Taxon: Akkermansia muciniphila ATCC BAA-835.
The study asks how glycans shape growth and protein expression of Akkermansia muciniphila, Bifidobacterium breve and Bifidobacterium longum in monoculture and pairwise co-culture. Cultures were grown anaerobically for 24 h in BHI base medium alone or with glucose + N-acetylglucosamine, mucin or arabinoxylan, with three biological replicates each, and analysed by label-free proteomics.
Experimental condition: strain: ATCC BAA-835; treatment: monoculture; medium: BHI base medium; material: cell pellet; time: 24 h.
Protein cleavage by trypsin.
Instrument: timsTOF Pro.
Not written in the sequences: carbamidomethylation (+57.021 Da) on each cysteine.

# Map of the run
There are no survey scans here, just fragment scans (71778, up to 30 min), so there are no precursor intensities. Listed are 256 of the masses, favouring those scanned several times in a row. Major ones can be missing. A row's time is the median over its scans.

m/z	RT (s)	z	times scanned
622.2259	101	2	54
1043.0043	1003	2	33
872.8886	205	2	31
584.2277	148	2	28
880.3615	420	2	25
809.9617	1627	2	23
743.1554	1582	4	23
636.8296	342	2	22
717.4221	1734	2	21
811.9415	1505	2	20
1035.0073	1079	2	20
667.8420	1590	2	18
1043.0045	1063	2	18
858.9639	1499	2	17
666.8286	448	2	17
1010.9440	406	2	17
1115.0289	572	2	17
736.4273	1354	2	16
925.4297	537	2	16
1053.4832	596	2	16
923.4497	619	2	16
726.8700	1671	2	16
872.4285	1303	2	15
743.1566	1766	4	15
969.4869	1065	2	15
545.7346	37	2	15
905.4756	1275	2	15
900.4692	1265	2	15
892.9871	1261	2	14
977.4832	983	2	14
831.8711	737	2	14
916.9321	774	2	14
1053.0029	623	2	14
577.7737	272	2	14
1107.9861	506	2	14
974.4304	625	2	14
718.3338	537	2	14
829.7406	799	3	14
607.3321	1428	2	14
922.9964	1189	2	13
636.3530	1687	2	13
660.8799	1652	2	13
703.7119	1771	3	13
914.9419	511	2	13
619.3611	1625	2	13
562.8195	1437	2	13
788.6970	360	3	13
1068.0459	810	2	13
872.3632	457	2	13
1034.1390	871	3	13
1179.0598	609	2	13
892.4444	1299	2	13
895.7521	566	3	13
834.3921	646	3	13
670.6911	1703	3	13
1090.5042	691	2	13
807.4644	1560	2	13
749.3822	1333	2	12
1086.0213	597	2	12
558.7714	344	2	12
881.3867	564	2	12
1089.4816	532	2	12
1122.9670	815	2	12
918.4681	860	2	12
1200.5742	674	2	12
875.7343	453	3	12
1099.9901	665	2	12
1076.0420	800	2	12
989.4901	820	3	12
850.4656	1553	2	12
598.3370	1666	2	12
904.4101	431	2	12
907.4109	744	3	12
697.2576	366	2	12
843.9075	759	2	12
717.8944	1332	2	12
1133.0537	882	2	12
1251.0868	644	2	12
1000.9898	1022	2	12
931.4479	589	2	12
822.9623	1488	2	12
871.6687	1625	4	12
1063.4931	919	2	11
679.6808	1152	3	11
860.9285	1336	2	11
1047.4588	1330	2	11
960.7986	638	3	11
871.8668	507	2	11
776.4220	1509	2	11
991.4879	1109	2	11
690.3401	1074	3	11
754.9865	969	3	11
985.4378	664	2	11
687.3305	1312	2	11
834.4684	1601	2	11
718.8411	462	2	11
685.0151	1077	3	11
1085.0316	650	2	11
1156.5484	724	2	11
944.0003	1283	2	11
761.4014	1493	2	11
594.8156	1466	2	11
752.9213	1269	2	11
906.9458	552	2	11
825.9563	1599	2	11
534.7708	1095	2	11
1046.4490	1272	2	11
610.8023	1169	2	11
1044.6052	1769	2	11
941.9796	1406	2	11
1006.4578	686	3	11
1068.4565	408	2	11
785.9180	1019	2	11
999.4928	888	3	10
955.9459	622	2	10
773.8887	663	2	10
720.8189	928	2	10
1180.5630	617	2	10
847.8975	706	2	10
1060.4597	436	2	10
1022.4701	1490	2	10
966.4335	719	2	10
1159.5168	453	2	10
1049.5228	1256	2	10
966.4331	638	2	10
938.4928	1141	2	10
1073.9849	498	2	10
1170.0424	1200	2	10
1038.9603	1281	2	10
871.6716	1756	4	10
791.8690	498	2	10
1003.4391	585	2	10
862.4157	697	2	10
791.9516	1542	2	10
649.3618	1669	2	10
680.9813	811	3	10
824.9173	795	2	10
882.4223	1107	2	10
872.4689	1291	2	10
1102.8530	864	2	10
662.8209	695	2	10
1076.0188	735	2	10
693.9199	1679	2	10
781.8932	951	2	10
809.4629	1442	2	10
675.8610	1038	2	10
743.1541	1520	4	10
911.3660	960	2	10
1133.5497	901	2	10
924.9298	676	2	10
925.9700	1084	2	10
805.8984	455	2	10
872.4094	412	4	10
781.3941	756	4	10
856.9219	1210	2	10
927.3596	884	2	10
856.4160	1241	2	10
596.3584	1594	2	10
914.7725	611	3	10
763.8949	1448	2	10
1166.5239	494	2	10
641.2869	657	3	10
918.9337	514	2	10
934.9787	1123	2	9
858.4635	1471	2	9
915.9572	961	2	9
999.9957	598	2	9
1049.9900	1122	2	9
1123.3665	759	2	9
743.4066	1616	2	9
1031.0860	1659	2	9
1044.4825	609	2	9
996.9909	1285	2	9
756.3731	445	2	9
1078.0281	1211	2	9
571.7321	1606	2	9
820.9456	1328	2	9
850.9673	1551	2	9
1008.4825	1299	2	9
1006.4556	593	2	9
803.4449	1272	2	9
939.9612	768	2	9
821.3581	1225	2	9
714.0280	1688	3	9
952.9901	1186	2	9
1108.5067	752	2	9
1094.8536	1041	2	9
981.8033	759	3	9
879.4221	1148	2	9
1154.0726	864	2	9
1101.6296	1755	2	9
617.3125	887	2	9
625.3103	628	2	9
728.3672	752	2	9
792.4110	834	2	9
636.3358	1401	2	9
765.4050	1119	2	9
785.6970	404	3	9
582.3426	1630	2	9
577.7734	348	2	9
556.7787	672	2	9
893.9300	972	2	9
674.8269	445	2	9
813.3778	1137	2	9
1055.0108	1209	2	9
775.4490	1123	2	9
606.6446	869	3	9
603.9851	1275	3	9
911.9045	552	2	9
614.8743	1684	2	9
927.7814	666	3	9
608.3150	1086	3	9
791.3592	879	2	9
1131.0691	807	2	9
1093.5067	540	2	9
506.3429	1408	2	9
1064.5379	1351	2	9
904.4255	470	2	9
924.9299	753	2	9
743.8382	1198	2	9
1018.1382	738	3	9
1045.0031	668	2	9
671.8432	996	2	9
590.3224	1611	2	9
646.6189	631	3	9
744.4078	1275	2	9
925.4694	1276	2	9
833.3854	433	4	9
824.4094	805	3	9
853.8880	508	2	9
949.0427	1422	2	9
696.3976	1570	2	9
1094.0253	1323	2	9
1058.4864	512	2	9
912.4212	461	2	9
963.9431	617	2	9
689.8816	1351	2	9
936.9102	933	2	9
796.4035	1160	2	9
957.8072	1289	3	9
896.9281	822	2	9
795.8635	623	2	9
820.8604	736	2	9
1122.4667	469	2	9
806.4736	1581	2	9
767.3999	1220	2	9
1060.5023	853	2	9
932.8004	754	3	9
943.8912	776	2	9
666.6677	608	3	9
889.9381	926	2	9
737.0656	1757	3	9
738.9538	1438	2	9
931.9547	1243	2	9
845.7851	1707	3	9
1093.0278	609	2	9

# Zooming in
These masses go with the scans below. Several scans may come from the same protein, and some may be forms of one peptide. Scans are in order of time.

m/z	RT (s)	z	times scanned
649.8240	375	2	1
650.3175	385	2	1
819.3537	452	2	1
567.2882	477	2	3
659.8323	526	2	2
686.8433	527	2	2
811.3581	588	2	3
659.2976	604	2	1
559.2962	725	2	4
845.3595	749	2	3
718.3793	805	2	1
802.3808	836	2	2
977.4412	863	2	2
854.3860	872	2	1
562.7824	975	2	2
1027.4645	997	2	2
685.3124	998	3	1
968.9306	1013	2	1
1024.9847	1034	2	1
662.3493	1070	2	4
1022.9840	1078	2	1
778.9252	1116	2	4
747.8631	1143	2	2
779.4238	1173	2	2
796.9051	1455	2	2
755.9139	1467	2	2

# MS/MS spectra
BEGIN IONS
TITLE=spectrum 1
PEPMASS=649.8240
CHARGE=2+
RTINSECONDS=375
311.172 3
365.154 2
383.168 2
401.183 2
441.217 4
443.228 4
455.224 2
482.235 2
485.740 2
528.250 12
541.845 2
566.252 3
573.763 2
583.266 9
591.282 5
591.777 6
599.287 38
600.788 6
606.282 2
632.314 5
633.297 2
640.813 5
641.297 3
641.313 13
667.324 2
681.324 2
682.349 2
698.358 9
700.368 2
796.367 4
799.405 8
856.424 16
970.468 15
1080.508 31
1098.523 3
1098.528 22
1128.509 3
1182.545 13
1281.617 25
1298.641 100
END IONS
Hits:
- VTQNGTVASHER (high, 99%)
Interpreted peaks: 311.172 is b3-18 | 441.217 is y3 | 443.228 is b4 | 482.235 is b5-18 | 485.740 is y9^2 | 528.250 is y4 | 591.282 is y11-18^2 | 591.777 is y11-17^2 | 599.287 is y5 | 640.813 is precursor-18^2 | 641.313 is precursor-17^2 | 681.324 is y6-17 | 682.349 is b7-18 | 698.358 is y6 | 700.368 is b7 | 799.405 is y7 | 856.424 is y8 | 970.468 is y9 | 1080.508 is y10-18 | 1098.528 is y10 | 1182.545 is y11-17 | 1298.641 is precursor

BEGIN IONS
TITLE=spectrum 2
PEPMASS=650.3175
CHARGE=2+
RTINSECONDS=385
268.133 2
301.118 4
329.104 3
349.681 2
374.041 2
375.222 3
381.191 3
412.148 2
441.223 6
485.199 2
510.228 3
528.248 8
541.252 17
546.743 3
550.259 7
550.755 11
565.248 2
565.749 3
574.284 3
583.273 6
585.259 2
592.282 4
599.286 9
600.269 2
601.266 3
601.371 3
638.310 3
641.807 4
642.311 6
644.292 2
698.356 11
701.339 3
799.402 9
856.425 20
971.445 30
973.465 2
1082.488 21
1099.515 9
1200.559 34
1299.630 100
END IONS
Relative to scan 1, this peptide measures about 0.99 Da heavier. The peaks in common include that scan's y3, y4, y5, y6, y7 and y8. Moved by the same mass: scan 1's b7 to 701.339, y9 to 971.445, y10 to 1099.515.
Hits:
- VTQN[+0.9840]GTVASHER (high, 99%)
Interpreted peaks: 349.681 is y6^2 | 441.223 is y3 | 528.248 is y4 | 541.252 is y10-18^2 | 550.259 is y10^2 | 585.259 is b6-17 | 599.286 is y5 | 641.807 is precursor-17^2 | 642.311 is precursor-17^2+i | 698.356 is y6 | 701.339 is b7 | 799.402 is y7 | 856.425 is y8 | 971.445 is y9 | 1082.488 is y10-17 | 1099.515 is y10 | 1200.559 is y11 | 1299.630 is precursor

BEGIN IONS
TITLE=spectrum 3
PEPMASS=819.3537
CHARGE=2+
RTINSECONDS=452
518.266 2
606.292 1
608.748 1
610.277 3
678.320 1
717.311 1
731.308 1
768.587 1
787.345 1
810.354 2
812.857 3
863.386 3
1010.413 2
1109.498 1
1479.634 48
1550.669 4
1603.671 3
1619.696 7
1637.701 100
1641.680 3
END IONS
Hits:
- SAPDGTVM[+15.9949]EESGTGQR (fairly high, 90%)
Interpreted peaks: 518.266 is y5 | 610.277 is b7-18 | 717.311 is y7-17 | 731.308 is y14-18^2 | 810.354 is precursor-18^2 | 863.386 is y8 | 1010.413 is y9 | 1109.498 is y10 | 1479.634 is y14 | 1550.669 is y15 | 1637.701 is precursor

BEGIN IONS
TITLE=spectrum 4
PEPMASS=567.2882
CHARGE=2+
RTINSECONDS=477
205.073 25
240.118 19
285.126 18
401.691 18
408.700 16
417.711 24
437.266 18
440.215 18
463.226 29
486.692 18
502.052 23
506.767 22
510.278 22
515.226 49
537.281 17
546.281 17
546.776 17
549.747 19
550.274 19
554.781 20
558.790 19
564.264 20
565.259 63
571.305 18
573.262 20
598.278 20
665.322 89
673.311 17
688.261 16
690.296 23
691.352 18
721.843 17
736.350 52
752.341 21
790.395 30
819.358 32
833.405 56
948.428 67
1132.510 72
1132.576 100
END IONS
Hits:
- LADPATTSNSR at M+1 (fairly high, 90%)
Interpreted peaks: 408.700 is y8-17^2 | 463.226 is y4 | 564.264 is y5 | 665.322 is y6 | 736.350 is y7 | 833.405 is y8 | 948.428 is y9

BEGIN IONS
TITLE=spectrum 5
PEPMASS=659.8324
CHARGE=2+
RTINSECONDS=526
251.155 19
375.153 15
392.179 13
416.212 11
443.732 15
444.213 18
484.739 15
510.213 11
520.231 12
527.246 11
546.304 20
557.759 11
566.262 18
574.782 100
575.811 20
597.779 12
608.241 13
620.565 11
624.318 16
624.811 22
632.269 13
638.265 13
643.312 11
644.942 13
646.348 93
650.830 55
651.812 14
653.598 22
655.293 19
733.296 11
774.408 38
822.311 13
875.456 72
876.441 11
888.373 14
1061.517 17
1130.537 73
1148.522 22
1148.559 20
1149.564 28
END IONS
Hits:
- AVSGETQTELQR (high, 99%)
Interpreted peaks: 375.153 is SGET internal | 416.212 is a5 | 444.213 is b5 | 527.246 is b6-18 | 566.262 is y10-17^2 | 574.782 is y10^2 | 624.318 is y11^2 | 646.348 is y5 | 650.830 is precursor-18^2 | 655.293 is b7-18 | 774.408 is y6 | 875.456 is y7 | 1061.517 is y9 | 1130.537 is y10-18 | 1148.559 is y10 | 1149.564 is y10+i

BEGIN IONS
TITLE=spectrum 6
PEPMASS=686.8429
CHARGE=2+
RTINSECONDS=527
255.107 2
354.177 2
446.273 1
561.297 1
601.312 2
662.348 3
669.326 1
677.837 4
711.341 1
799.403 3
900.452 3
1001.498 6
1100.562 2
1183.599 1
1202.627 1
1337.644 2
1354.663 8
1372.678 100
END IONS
Hits:
- GNTVTTHTDLTGR (high, 99%)
Interpreted peaks: 255.107 is b3-18 | 354.177 is b4-18 | 446.273 is y4 | 561.297 is y5 | 601.312 is y11^2 | 662.348 is y6 | 677.837 is precursor-18^2 | 711.341 is b7 | 799.403 is y7 | 900.452 is y8 | 1001.498 is y9 | 1100.562 is y10 | 1183.599 is y11-18 | 1372.678 is precursor

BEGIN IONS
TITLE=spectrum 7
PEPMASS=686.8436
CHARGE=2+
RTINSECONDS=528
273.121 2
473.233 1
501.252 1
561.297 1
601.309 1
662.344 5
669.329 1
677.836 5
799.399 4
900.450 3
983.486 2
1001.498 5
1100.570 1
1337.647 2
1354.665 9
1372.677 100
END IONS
The same precursor as scan 6 and at about the same time. The peaks in common include that scan's y5, y6, y7, y8, y9, y10 and y11^2.
Hits:
- GNTVTTHTDLTGR (high, 99%)
Interpreted peaks: 273.121 is b3 | 473.233 is b5 | 501.252 is y9^2 | 561.297 is y5 | 601.309 is y11^2 | 662.344 is y6 | 677.836 is precursor-18^2 | 799.399 is y7 | 900.450 is y8 | 983.486 is y9-18 | 1001.498 is y9 | 1100.570 is y10 | 1372.677 is precursor

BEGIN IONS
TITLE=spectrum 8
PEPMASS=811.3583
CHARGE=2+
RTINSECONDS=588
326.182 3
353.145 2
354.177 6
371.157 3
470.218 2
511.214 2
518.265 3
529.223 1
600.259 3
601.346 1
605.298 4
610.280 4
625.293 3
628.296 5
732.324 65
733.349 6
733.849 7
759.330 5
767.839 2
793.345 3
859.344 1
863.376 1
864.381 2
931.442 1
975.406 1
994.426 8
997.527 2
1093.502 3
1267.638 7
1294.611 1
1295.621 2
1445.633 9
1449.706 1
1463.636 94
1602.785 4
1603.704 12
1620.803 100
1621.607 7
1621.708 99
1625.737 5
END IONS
Compared with scan 3, this peptide measures about 15.99 Da lighter. Recurring here: that scan's y5 and y8. Shifted by that mass: that scan's y9 to 994.426, y10 to 1093.502, y14 to 1463.636.
Hits:
- SAPDGTVMEESGTGQR (high, 99%)
Interpreted peaks: 353.145 is b4-18 | 371.157 is b4 | 511.214 is b6-18 | 518.265 is y5 | 529.223 is b6 | 605.298 is y6 | 610.280 is b7-18 | 628.296 is b7 | 732.324 is y14^2 | 759.330 is b8 | 767.839 is y15^2 | 863.376 is y8 | 994.426 is y9 | 1093.502 is y10 | 1445.633 is y14-18 | 1463.636 is y14 | 1621.708 is precursor

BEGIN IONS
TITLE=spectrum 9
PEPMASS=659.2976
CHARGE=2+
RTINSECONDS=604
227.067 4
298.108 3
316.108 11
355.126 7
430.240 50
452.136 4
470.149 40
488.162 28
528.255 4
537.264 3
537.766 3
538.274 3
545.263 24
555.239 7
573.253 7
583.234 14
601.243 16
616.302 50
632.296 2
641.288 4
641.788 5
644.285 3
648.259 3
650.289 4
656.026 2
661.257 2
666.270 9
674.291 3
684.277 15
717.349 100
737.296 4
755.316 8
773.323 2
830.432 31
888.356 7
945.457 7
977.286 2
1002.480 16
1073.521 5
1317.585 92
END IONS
Hits:
- EDAGDITADPTGR (high, 99%)
Interpreted peaks: 227.067 is b2-18 | 316.108 is b3 | 355.126 is b4-18 | 430.240 is y4 | 470.149 is b5-18 | 488.162 is b5 | 528.255 is y11-18^2 | 537.264 is y11^2 | 537.766 is y11^2+i | 545.263 is y5 | 583.234 is b6-18 | 601.243 is b6 | 616.302 is y6 | 650.289 is precursor-18^2 | 684.277 is b7-18 | 717.349 is y7 | 755.316 is b8-18 | 773.323 is b8 | 830.432 is y8 | 888.356 is b9 | 945.457 is y9 | 1002.480 is y10 | 1073.521 is y11 | 1317.585 is precursor

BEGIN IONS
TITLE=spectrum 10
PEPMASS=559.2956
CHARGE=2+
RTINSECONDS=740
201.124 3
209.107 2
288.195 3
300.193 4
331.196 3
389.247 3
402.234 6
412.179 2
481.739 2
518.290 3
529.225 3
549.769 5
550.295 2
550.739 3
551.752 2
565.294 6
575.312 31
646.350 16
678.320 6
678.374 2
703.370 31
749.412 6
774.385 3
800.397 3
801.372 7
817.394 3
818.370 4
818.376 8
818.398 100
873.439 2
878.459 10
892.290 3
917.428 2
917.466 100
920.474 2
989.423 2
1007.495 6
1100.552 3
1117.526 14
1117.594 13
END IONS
Hits:
- SIVN[+0.9840]GAGETLR (high, 99%)
Interpreted peaks: 201.124 is b2 | 300.193 is b3 | 389.247 is y3 | 518.290 is y4 | 550.295 is precursor-18^2 | 575.312 is y5 | 646.350 is y6 | 703.370 is y7 | 800.397 is y8-18 | 801.372 is y8-17 | 818.398 is y8 | 917.466 is y9

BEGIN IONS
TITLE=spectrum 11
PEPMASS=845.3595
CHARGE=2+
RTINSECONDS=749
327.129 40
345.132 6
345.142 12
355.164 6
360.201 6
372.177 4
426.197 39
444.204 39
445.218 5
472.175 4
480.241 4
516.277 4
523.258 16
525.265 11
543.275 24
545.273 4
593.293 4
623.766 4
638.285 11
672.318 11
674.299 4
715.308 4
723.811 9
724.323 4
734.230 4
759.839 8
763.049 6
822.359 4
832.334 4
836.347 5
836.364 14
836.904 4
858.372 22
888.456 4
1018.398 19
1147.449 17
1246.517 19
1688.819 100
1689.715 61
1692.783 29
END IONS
Hits:
- DGATVVECGYDYQGR (high, 99%)
Interpreted peaks: 327.129 is b4-18 | 345.142 is b4 | 360.201 is y3 | 426.197 is b5-18 | 444.204 is b5 | 523.258 is y4 | 525.265 is b6-18 | 543.275 is b6 | 623.766 is y10^2 | 638.285 is y5 | 672.318 is b7 | 715.308 is y12-17^2 | 723.811 is y12^2 | 832.334 is b8 | 836.364 is precursor-18^2 | 858.372 is y7 | 1018.398 is y8 | 1147.449 is y9 | 1246.517 is y10 | 1689.715 is precursor

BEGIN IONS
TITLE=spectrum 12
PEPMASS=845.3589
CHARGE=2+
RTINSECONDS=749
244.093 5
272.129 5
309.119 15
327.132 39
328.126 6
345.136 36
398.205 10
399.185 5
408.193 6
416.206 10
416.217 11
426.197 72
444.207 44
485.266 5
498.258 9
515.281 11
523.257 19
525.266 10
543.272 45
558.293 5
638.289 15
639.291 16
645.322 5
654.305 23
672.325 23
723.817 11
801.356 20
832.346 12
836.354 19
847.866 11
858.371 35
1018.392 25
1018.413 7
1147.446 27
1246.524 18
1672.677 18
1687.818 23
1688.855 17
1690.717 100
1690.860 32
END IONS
The same precursor as scan 11 and at about the same time. The peaks in common include that scan's b8, y4, y5, y7, y8, y9, y10 and y12^2.
Hits:
- DGATVVECGYDYQGR (high, 99%)
Interpreted peaks: 244.093 is b3 | 327.132 is b4-18 | 345.136 is b4 | 426.197 is b5-18 | 444.207 is b5 | 515.281 is a6 | 523.257 is y4 | 525.266 is b6-18 | 543.272 is b6 | 638.289 is y5 | 654.305 is b7-18 | 672.325 is b7 | 723.817 is y12^2 | 801.356 is y6 | 832.346 is b8 | 836.354 is precursor-18^2 | 858.371 is y7 | 1018.413 is y8 | 1147.446 is y9 | 1246.524 is y10

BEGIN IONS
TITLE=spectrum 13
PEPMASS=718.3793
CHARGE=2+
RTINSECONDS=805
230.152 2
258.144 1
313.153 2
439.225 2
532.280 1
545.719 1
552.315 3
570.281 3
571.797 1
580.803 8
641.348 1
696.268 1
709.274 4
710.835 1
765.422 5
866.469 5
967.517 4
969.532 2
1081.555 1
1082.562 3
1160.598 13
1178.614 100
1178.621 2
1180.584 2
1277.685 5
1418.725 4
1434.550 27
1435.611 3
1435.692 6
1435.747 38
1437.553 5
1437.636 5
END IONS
Hits:
- TGVPNTTGGVIYTR (high, 99%)
Interpreted peaks: 230.152 is a3 | 258.144 is b3 | 439.225 is y3 | 532.280 is y10-18^2 | 552.315 is y4 | 570.281 is b6 | 580.803 is y11-18^2 | 765.422 is y7 | 866.469 is y8 | 967.517 is y9 | 1081.555 is y10 | 1160.598 is b12 | 1178.614 is y11 | 1277.685 is y12 | 1435.747 is precursor

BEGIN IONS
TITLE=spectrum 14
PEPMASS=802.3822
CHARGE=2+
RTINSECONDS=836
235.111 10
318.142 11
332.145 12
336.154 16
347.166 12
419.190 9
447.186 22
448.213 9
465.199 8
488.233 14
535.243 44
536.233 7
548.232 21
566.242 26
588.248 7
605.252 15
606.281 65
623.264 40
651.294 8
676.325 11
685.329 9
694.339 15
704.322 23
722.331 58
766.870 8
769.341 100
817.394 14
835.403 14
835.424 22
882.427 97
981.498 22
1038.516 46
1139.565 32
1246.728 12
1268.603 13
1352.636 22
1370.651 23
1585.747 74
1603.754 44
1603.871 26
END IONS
Hits:
- AYTETGVIYASTDGR (high, 99%)
Interpreted peaks: 318.142 is b3-18 | 332.145 is TET internal | 336.154 is b3 | 347.166 is y3 | 447.186 is b4-18 | 448.213 is y4 | 465.199 is b4 | 535.243 is y5 | 548.232 is b5-18 | 566.242 is b5 | 605.252 is b6-18 | 606.281 is y6 | 623.264 is b6 | 676.325 is y13-18^2 | 685.329 is y13^2 | 694.339 is a7 | 704.322 is b7-18 | 722.331 is b7 | 769.341 is y7 | 882.427 is y8 | 981.498 is y9 | 1038.516 is y10 | 1139.565 is y11 | 1268.603 is y12 | 1352.636 is y13-17 | 1603.754 is precursor

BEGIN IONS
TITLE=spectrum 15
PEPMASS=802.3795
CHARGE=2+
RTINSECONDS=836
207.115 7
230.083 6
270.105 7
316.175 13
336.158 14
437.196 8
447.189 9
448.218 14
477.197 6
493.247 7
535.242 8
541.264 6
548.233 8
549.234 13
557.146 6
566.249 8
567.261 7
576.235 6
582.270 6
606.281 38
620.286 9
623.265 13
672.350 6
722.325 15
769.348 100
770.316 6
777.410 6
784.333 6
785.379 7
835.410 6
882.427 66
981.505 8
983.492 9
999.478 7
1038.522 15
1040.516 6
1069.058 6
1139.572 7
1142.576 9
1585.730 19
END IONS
The same precursor as scan 14 and at about the same time. Recurring here: scan 14's y4, y5, y6, y7, y8, y9, y10 and y11.
Hits:
- AYTETGVIYASTDGR (high, 99%)
Interpreted peaks: 207.115 is a2 | 336.158 is b3 | 447.189 is b4-18 | 448.218 is y4 | 535.242 is y5 | 548.233 is b5-18 | 566.249 is b5 | 606.281 is y6 | 623.265 is b6 | 722.325 is b7 | 769.348 is y7 | 835.410 is b8 | 882.427 is y8 | 981.505 is y9 | 1038.522 is y10 | 1139.572 is y11

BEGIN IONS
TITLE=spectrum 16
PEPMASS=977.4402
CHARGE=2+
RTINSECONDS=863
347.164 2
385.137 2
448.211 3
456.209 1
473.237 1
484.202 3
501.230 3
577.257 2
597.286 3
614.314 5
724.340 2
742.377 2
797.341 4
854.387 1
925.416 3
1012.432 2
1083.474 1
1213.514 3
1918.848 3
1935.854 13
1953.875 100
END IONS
Hits:
- QGTDVLQEASQGYETDGR (high, 99%)
Interpreted peaks: 347.164 is y3 | 385.137 is b4-17 | 448.211 is y4 | 473.237 is a5 | 484.202 is b5-17 | 501.230 is b5 | 577.257 is y5 | 597.286 is b6-17 | 614.314 is b6 | 742.377 is b7 | 797.341 is y7 | 854.387 is b8-17 | 925.416 is y8 | 1012.432 is y9 | 1083.474 is y10 | 1953.875 is precursor

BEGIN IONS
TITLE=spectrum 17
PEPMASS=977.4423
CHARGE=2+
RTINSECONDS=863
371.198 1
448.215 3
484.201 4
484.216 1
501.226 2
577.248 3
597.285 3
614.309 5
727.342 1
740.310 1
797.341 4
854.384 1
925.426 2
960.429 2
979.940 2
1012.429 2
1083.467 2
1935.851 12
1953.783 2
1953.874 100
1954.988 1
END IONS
Same precursor as scan 16 and at about the same time. The peaks in common include scan 16's b5, b6, y4, y5, y7, y9 and y10.
Hits:
- QGTDVLQEASQGYETDGR (fairly high, 90%)
Interpreted peaks: 448.215 is y4 | 484.201 is b5-17 | 501.226 is b5 | 577.248 is y5 | 597.285 is b6-17 | 614.309 is b6 | 727.342 is y13^2 | 740.310 is y6 | 797.341 is y7 | 854.384 is b8-17 | 925.426 is b9-17 | 1012.429 is y9 | 1083.467 is y10 | 1953.874 is precursor

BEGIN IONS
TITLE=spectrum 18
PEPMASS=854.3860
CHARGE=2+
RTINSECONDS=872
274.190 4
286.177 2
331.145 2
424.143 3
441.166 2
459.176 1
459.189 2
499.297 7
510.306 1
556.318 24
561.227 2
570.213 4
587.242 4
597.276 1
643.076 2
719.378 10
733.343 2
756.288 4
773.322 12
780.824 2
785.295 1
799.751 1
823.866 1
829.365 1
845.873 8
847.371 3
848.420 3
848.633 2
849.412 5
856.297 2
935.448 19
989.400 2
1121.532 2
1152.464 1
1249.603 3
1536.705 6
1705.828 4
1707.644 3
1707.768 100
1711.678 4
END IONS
Hits:
- GNASEQWSEYGPGAVR (high, 99%)
Interpreted peaks: 274.190 is y2 | 441.166 is b5-18 | 459.189 is b5 | 499.297 is y5 | 556.318 is y6 | 570.213 is b6-17 | 587.242 is b6 | 719.378 is y7 | 733.343 is y13^2 | 756.288 is b7-17 | 773.322 is b7 | 845.873 is precursor-17^2 | 848.420 is y8 | 935.448 is y9 | 989.400 is b9 | 1121.532 is y10 | 1152.464 is b10 | 1249.603 is y11 | 1536.705 is y14 | 1707.768 is precursor

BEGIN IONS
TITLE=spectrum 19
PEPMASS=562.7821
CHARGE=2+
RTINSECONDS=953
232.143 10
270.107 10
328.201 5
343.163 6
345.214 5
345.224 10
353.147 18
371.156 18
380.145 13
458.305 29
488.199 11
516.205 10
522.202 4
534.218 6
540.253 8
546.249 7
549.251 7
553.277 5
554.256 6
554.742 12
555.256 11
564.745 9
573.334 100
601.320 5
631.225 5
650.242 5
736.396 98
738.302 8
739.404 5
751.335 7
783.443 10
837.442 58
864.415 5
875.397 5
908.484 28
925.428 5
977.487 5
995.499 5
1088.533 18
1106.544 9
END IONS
Hits:
- ESATYDLLGR (high, 99%)
Interpreted peaks: 232.143 is y2 | 270.107 is b3-18 | 328.201 is y3-17 | 345.224 is y3 | 371.156 is b4-18 | 380.145 is TYD internal | 458.305 is y4 | 534.218 is b5-18 | 573.334 is y5 | 736.396 is y6 | 837.442 is y7 | 875.397 is b8-18 | 908.484 is y8 | 977.487 is y9-18 | 995.499 is y9

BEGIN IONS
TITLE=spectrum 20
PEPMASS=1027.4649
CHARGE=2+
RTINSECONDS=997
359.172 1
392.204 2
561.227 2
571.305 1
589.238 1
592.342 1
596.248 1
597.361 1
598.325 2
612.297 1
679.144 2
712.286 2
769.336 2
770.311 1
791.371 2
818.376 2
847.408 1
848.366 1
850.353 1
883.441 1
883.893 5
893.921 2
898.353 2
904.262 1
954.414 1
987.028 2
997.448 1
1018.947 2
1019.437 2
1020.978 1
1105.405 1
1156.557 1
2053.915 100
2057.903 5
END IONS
Hits:
- TWADGTHEDTAYNALNFK (fairly high, 90%)
Interpreted peaks: 359.172 is b3 | 592.342 is y5 | 769.336 is b7 | 848.366 is y15^2 | 883.893 is y16^2 | 898.353 is b8 | 954.414 is b17^2 | 1018.947 is precursor-17^2 | 1156.557 is y10 | 2053.915 is precursor

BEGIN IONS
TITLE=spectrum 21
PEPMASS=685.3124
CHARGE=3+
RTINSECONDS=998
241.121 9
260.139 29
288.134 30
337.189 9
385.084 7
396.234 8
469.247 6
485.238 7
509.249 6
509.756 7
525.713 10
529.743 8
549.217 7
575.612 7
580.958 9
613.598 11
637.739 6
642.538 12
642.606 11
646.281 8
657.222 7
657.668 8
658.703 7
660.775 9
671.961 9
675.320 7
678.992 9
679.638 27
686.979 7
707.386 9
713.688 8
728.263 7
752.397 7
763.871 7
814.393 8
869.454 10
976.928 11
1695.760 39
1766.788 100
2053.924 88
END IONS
Hits:
- TWADGTHEDTAYNALNFK (low, 60%)
Interpreted peaks: 260.139 is a2 | 288.134 is b2 | 679.638 is precursor-17^3 | 869.454 is y7 | 976.928 is y17^2 | 1695.760 is y15 | 1766.788 is y16 | 2053.924 is precursor

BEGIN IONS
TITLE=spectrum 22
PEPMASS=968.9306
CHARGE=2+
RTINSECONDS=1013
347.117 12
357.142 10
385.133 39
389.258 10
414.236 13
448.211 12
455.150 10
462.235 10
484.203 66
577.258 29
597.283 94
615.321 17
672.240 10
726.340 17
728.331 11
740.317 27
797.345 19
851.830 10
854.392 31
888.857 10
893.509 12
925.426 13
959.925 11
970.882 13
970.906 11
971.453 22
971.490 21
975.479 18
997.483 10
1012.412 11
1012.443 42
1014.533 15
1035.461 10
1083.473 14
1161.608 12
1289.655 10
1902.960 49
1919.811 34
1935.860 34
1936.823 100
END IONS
Compared with scan 16, the neutral mass is about 17.02 Da lighter. Shared peaks include that scan's y4, y5, y7 and y10. Shifted by that mass: scan 16's b5 to 484.203, b6 to 597.283.
Hits:
- [-17.0265]-QGTDVLQEASQGYETDGR (high, 99%)
Interpreted peaks: 357.142 is a4 | 385.133 is b4 | 448.211 is y4 | 484.203 is b5 | 577.258 is y5 | 597.283 is b6 | 740.317 is y6 | 797.345 is y7 | 854.392 is b8 | 925.426 is b9 | 959.925 is precursor-18^2 | 1012.443 is b10 | 1083.473 is y10

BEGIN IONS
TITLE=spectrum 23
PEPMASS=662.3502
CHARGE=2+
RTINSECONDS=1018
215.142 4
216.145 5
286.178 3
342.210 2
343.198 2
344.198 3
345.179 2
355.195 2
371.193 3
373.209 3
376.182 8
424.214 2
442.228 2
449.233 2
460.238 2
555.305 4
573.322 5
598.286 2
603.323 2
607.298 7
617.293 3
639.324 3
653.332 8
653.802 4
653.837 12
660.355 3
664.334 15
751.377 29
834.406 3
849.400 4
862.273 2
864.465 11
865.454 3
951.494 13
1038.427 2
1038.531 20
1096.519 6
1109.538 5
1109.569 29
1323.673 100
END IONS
Hits:
- TLASSLSSTLESK (high, 99%)
Interpreted peaks: 215.142 is b2 | 286.178 is b3 | 345.179 is y3-18 | 355.195 is b4-18 | 373.209 is b4 | 442.228 is b5-18 | 460.238 is b5 | 555.305 is b6-18 | 573.322 is b6 | 603.323 is y12-17^2 | 653.837 is precursor-17^2 | 660.355 is b7 | 751.377 is y7 | 864.465 is y8 | 951.494 is y9 | 1038.531 is y10 | 1109.569 is y11

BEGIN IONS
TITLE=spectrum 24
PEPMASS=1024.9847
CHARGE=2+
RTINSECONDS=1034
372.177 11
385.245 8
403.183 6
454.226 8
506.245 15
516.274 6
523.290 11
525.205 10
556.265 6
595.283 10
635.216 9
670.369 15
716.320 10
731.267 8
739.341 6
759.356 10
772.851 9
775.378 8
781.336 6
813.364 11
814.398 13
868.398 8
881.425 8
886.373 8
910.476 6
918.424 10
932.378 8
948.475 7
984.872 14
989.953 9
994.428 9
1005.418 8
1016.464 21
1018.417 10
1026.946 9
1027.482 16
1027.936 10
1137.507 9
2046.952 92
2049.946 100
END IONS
Hits:
- ITTW[+3.9949]SYGVEQAQDEVYR (very low, 35%)
Interpreted peaks: 813.364 is b7 | 1016.464 is precursor-17^2 | 1137.507 is y9

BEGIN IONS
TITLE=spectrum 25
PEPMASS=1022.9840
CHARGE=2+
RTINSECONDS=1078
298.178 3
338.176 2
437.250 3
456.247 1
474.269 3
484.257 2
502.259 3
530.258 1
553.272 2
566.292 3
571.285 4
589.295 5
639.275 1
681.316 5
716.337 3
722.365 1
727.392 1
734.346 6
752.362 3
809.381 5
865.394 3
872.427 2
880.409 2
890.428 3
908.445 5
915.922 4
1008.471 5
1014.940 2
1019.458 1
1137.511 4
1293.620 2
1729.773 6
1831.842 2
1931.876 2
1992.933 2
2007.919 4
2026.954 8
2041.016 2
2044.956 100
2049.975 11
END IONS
Hits:
- ITTWSYGVEQAQDEVYR (high, 99%)
Interpreted peaks: 298.178 is b3-18 | 338.176 is y2 | 437.250 is y3 | 474.269 is a4 | 484.257 is b4-18 | 502.259 is b4 | 566.292 is y4 | 571.285 is b5-18 | 589.295 is b5 | 681.316 is y5 | 734.346 is b6-18 | 752.362 is b6 | 809.381 is b7 | 865.394 is y14^2 | 880.409 is y7 | 890.428 is b8-18 | 908.445 is b8 | 915.922 is y15^2 | 1008.471 is y8 | 1137.511 is y9 | 1293.620 is y11 | 1729.773 is y14 | 1931.876 is y16 | 2044.956 is precursor

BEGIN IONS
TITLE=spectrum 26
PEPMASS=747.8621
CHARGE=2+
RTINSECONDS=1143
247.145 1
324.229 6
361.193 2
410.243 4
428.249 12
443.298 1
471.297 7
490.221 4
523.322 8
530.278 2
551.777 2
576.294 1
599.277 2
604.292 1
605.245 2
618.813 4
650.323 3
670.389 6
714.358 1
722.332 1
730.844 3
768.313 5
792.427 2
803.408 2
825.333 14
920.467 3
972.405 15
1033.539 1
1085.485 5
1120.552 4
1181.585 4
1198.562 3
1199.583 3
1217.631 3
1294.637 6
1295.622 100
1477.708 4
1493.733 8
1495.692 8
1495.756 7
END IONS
Hits:
- AQPLLFGYDEADR (high, 99%)
Interpreted peaks: 324.229 is PLL internal | 410.243 is b4 | 471.297 is PLLF internal | 490.221 is y4 | 523.322 is b5 | 605.245 is y5 | 670.389 is b6 | 768.313 is y6 | 825.333 is y7 | 972.405 is y8 | 1085.485 is y9 | 1198.562 is y10 | 1295.622 is y11

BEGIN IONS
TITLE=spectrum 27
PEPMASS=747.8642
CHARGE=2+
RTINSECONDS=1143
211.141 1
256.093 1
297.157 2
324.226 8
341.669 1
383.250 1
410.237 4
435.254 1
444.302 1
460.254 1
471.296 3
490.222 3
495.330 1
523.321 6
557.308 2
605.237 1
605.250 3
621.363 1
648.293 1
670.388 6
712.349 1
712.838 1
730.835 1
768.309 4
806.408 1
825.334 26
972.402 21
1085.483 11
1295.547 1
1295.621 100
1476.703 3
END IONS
Same precursor as scan 26 and at about the same time. Recurring here: that scan's b6, y4, y5, y6, y7, y8, y9 and y11.
Hits:
- AQPLLFGYDEADR (high, 99%)
Interpreted peaks: 211.141 is PL internal | 297.157 is b3 | 324.226 is PLL internal | 410.237 is b4 | 471.296 is PLLF internal | 490.222 is y4 | 495.330 is a5 | 523.321 is b5 | 605.250 is y5 | 670.388 is b6 | 712.349 is y12^2 | 768.309 is y6 | 825.334 is y7 | 972.402 is y8 | 1085.483 is y9 | 1295.621 is y11

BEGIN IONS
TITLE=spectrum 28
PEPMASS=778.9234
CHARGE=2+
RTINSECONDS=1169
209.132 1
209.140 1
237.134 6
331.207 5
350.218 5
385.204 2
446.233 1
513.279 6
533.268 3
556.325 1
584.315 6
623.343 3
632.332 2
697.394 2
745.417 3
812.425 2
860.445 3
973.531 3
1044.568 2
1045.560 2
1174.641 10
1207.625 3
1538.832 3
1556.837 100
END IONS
Hits:
- HVIYAIDLVSDGVR (high, 99%)
Interpreted peaks: 209.140 is a2 | 237.134 is b2 | 331.207 is y3 | 350.218 is b3 | 446.233 is y4 | 513.279 is b4 | 533.268 is y5 | 556.325 is a5 | 584.315 is b5 | 632.332 is y6 | 697.394 is b6 | 745.417 is y7 | 812.425 is b7 | 860.445 is y8 | 973.531 is y9 | 1044.568 is y10 | 1207.625 is y11 | 1556.837 is precursor

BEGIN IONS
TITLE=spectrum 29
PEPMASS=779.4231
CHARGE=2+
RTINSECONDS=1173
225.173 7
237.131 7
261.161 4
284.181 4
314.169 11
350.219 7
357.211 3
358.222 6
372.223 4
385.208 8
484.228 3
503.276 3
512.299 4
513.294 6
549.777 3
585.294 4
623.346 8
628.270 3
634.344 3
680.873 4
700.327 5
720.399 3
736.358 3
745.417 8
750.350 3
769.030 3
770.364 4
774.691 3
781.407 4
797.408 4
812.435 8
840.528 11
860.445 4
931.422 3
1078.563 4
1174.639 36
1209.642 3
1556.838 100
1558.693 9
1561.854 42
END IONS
Hits:
- HVIYAIDLVSDGVR at M+1 (low, 40%)
Interpreted peaks: 237.131 is b2 | 350.219 is b3 | 745.417 is y7 | 812.435 is b7 | 860.445 is y8 | 1556.838 is precursor

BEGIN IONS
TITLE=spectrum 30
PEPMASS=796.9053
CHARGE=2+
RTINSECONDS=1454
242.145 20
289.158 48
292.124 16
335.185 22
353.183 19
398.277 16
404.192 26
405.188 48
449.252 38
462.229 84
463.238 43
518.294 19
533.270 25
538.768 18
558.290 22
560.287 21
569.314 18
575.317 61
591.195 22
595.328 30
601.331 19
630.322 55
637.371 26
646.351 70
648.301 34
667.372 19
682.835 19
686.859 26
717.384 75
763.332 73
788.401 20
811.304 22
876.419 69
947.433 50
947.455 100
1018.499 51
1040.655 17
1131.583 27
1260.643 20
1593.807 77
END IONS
Hits:
- GYLQIAALDMLDNR (fairly high, 95%)
Interpreted peaks: 289.158 is y2 | 404.192 is y3 | 462.229 is b4 | 518.294 is YLQI internal | 558.290 is b5-17 | 575.317 is b5 | 630.322 is y11^2 | 646.351 is b6 | 648.301 is y5 | 686.859 is y12^2 | 717.384 is b7 | 763.332 is y6 | 788.401 is precursor-17^2 | 876.419 is y7 | 947.455 is y8 | 1018.499 is y9 | 1131.583 is y10

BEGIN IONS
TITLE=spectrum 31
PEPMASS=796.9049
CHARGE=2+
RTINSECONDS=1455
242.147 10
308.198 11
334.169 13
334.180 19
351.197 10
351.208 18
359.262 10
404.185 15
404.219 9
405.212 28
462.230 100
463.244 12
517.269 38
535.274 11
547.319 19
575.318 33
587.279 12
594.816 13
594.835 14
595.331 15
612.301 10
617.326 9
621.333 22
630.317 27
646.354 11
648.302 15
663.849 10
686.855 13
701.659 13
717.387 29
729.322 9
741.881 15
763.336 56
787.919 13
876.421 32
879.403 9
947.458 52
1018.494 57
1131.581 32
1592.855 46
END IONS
Same precursor as scan 30 and at about the same time. The peaks in common include scan 30's y5, y6, y7, y8, y9, y10, y11^2 and y12^2.
Hits:
- GYLQIAALDMLDNR (fairly high, 95%)
Interpreted peaks: 242.147 is LQ internal | 334.180 is b3 | 404.185 is y3 | 405.212 is YLQ internal | 462.230 is b4 | 517.269 is y4 | 547.319 is a5 | 575.318 is b5 | 630.317 is y11^2 | 646.354 is b6 | 648.302 is y5 | 686.855 is y12^2 | 717.387 is b7 | 763.336 is y6 | 876.421 is y7 | 947.458 is y8 | 1018.494 is y9 | 1131.581 is y10

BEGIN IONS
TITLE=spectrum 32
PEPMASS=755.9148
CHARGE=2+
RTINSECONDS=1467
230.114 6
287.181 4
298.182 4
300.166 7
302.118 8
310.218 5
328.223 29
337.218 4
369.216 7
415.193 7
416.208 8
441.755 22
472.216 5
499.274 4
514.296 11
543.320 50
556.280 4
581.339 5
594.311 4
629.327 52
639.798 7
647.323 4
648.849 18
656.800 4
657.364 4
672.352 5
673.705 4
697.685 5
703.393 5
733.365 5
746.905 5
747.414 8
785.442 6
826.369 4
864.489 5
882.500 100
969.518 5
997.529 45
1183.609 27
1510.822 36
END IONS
Hits:
- TLLWDPLEPVATR (high, 99%)
Interpreted peaks: 328.223 is b3 | 415.193 is LWD internal | 441.755 is y8^2 | 499.274 is y9^2 | 514.296 is b4 | 543.320 is y5 | 629.327 is b5 | 648.849 is y11^2 | 746.905 is precursor-18^2 | 785.442 is y7 | 864.489 is y8-18 | 882.500 is y8 | 997.529 is y9 | 1183.609 is y10 | 1510.822 is precursor

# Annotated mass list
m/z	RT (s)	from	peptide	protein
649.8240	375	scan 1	VTQNGTVASHER	YD repeat protein (B2UPT2)
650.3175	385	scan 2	VTQN[+0.9840]GTVASHER	YD repeat protein (B2UPT2)
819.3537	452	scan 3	SAPDGTVM[+15.9949]EESGTGQR	YD repeat protein (B2UPT2)
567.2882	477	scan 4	LADPATTSNSR at M+1	YD repeat protein (B2UPT2)
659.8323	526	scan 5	AVSGETQTELQR	YD repeat protein (B2UPT2)
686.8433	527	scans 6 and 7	GNTVTTHTDLTGR	YD repeat protein (B2UPT2)
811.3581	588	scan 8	SAPDGTVMEESGTGQR	YD repeat protein (B2UPT2)
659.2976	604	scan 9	EDAGDITADPTGR	YD repeat protein (B2UPT2)
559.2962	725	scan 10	SIVN[+0.9840]GAGETLR	YD repeat protein (B2UPT2)
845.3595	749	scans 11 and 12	DGATVVECGYDYQGR	YD repeat protein (B2UPT2)
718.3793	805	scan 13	TGVPNTTGGVIYTR	YD repeat protein (B2UPT2)
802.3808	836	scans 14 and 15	AYTETGVIYASTDGR	YD repeat protein (B2UPT2)
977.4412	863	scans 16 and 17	QGTDVLQEASQGYETDGR	YD repeat protein (B2UPT2)
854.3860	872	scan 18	GNASEQWSEYGPGAVR	YD repeat protein (B2UPT2)
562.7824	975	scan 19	ESATYDLLGR	YD repeat protein (B2UPT2)
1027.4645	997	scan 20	TWADGTHEDTAYNALNFK	YD repeat protein (B2UPT2)
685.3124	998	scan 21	TWADGTHEDTAYNALNFK (uncertain)	YD repeat protein (B2UPT2), if the peptide is right
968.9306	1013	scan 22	[-17.0265]-QGTDVLQEASQGYETDGR	YD repeat protein (B2UPT2)
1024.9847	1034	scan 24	ITTW[+3.9949]SYGVEQAQDEVYR (only a guess)	YD repeat protein (B2UPT2), if the peptide is right
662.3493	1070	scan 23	TLASSLSSTLESK	YD repeat protein (B2UPT2)
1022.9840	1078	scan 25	ITTWSYGVEQAQDEVYR	YD repeat protein (B2UPT2)
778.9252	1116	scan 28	HVIYAIDLVSDGVR	YD repeat protein (B2UPT2)
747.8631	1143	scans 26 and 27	AQPLLFGYDEADR	YD repeat protein (B2UPT2)
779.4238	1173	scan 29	HVIYAIDLVSDGVR at M+1 (only a guess)	YD repeat protein (B2UPT2), if the peptide is right
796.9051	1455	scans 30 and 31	GYLQIAALDMLDNR	YD repeat protein (B2UPT2)
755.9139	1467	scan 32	TLLWDPLEPVATR	YD repeat protein (B2UPT2)

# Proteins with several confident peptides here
- Scans 1, 2, 3, 4, 5, 6, 7, 8, 9, 10, 11, 12, 13, 14, 15, 16, 17, 18, 19, 20, 22, 23, 25, 26, 27, 28, 30, 31 and 32: 20 peptides of YD repeat protein (Amuc_2152, B2UPT2). These scans cover residues 834-843, 880-909, 914-950, 993-1020, 1040-1052, 1060-1075, 1113-1140, 1192-1204, 1213-1225, 1246-1263, 1358-1375, 1561-1575, 1581-1592, 1597-1610 and 1615-1627 of its 1912 residues. Scans 21, 24 and 29 may belong here too.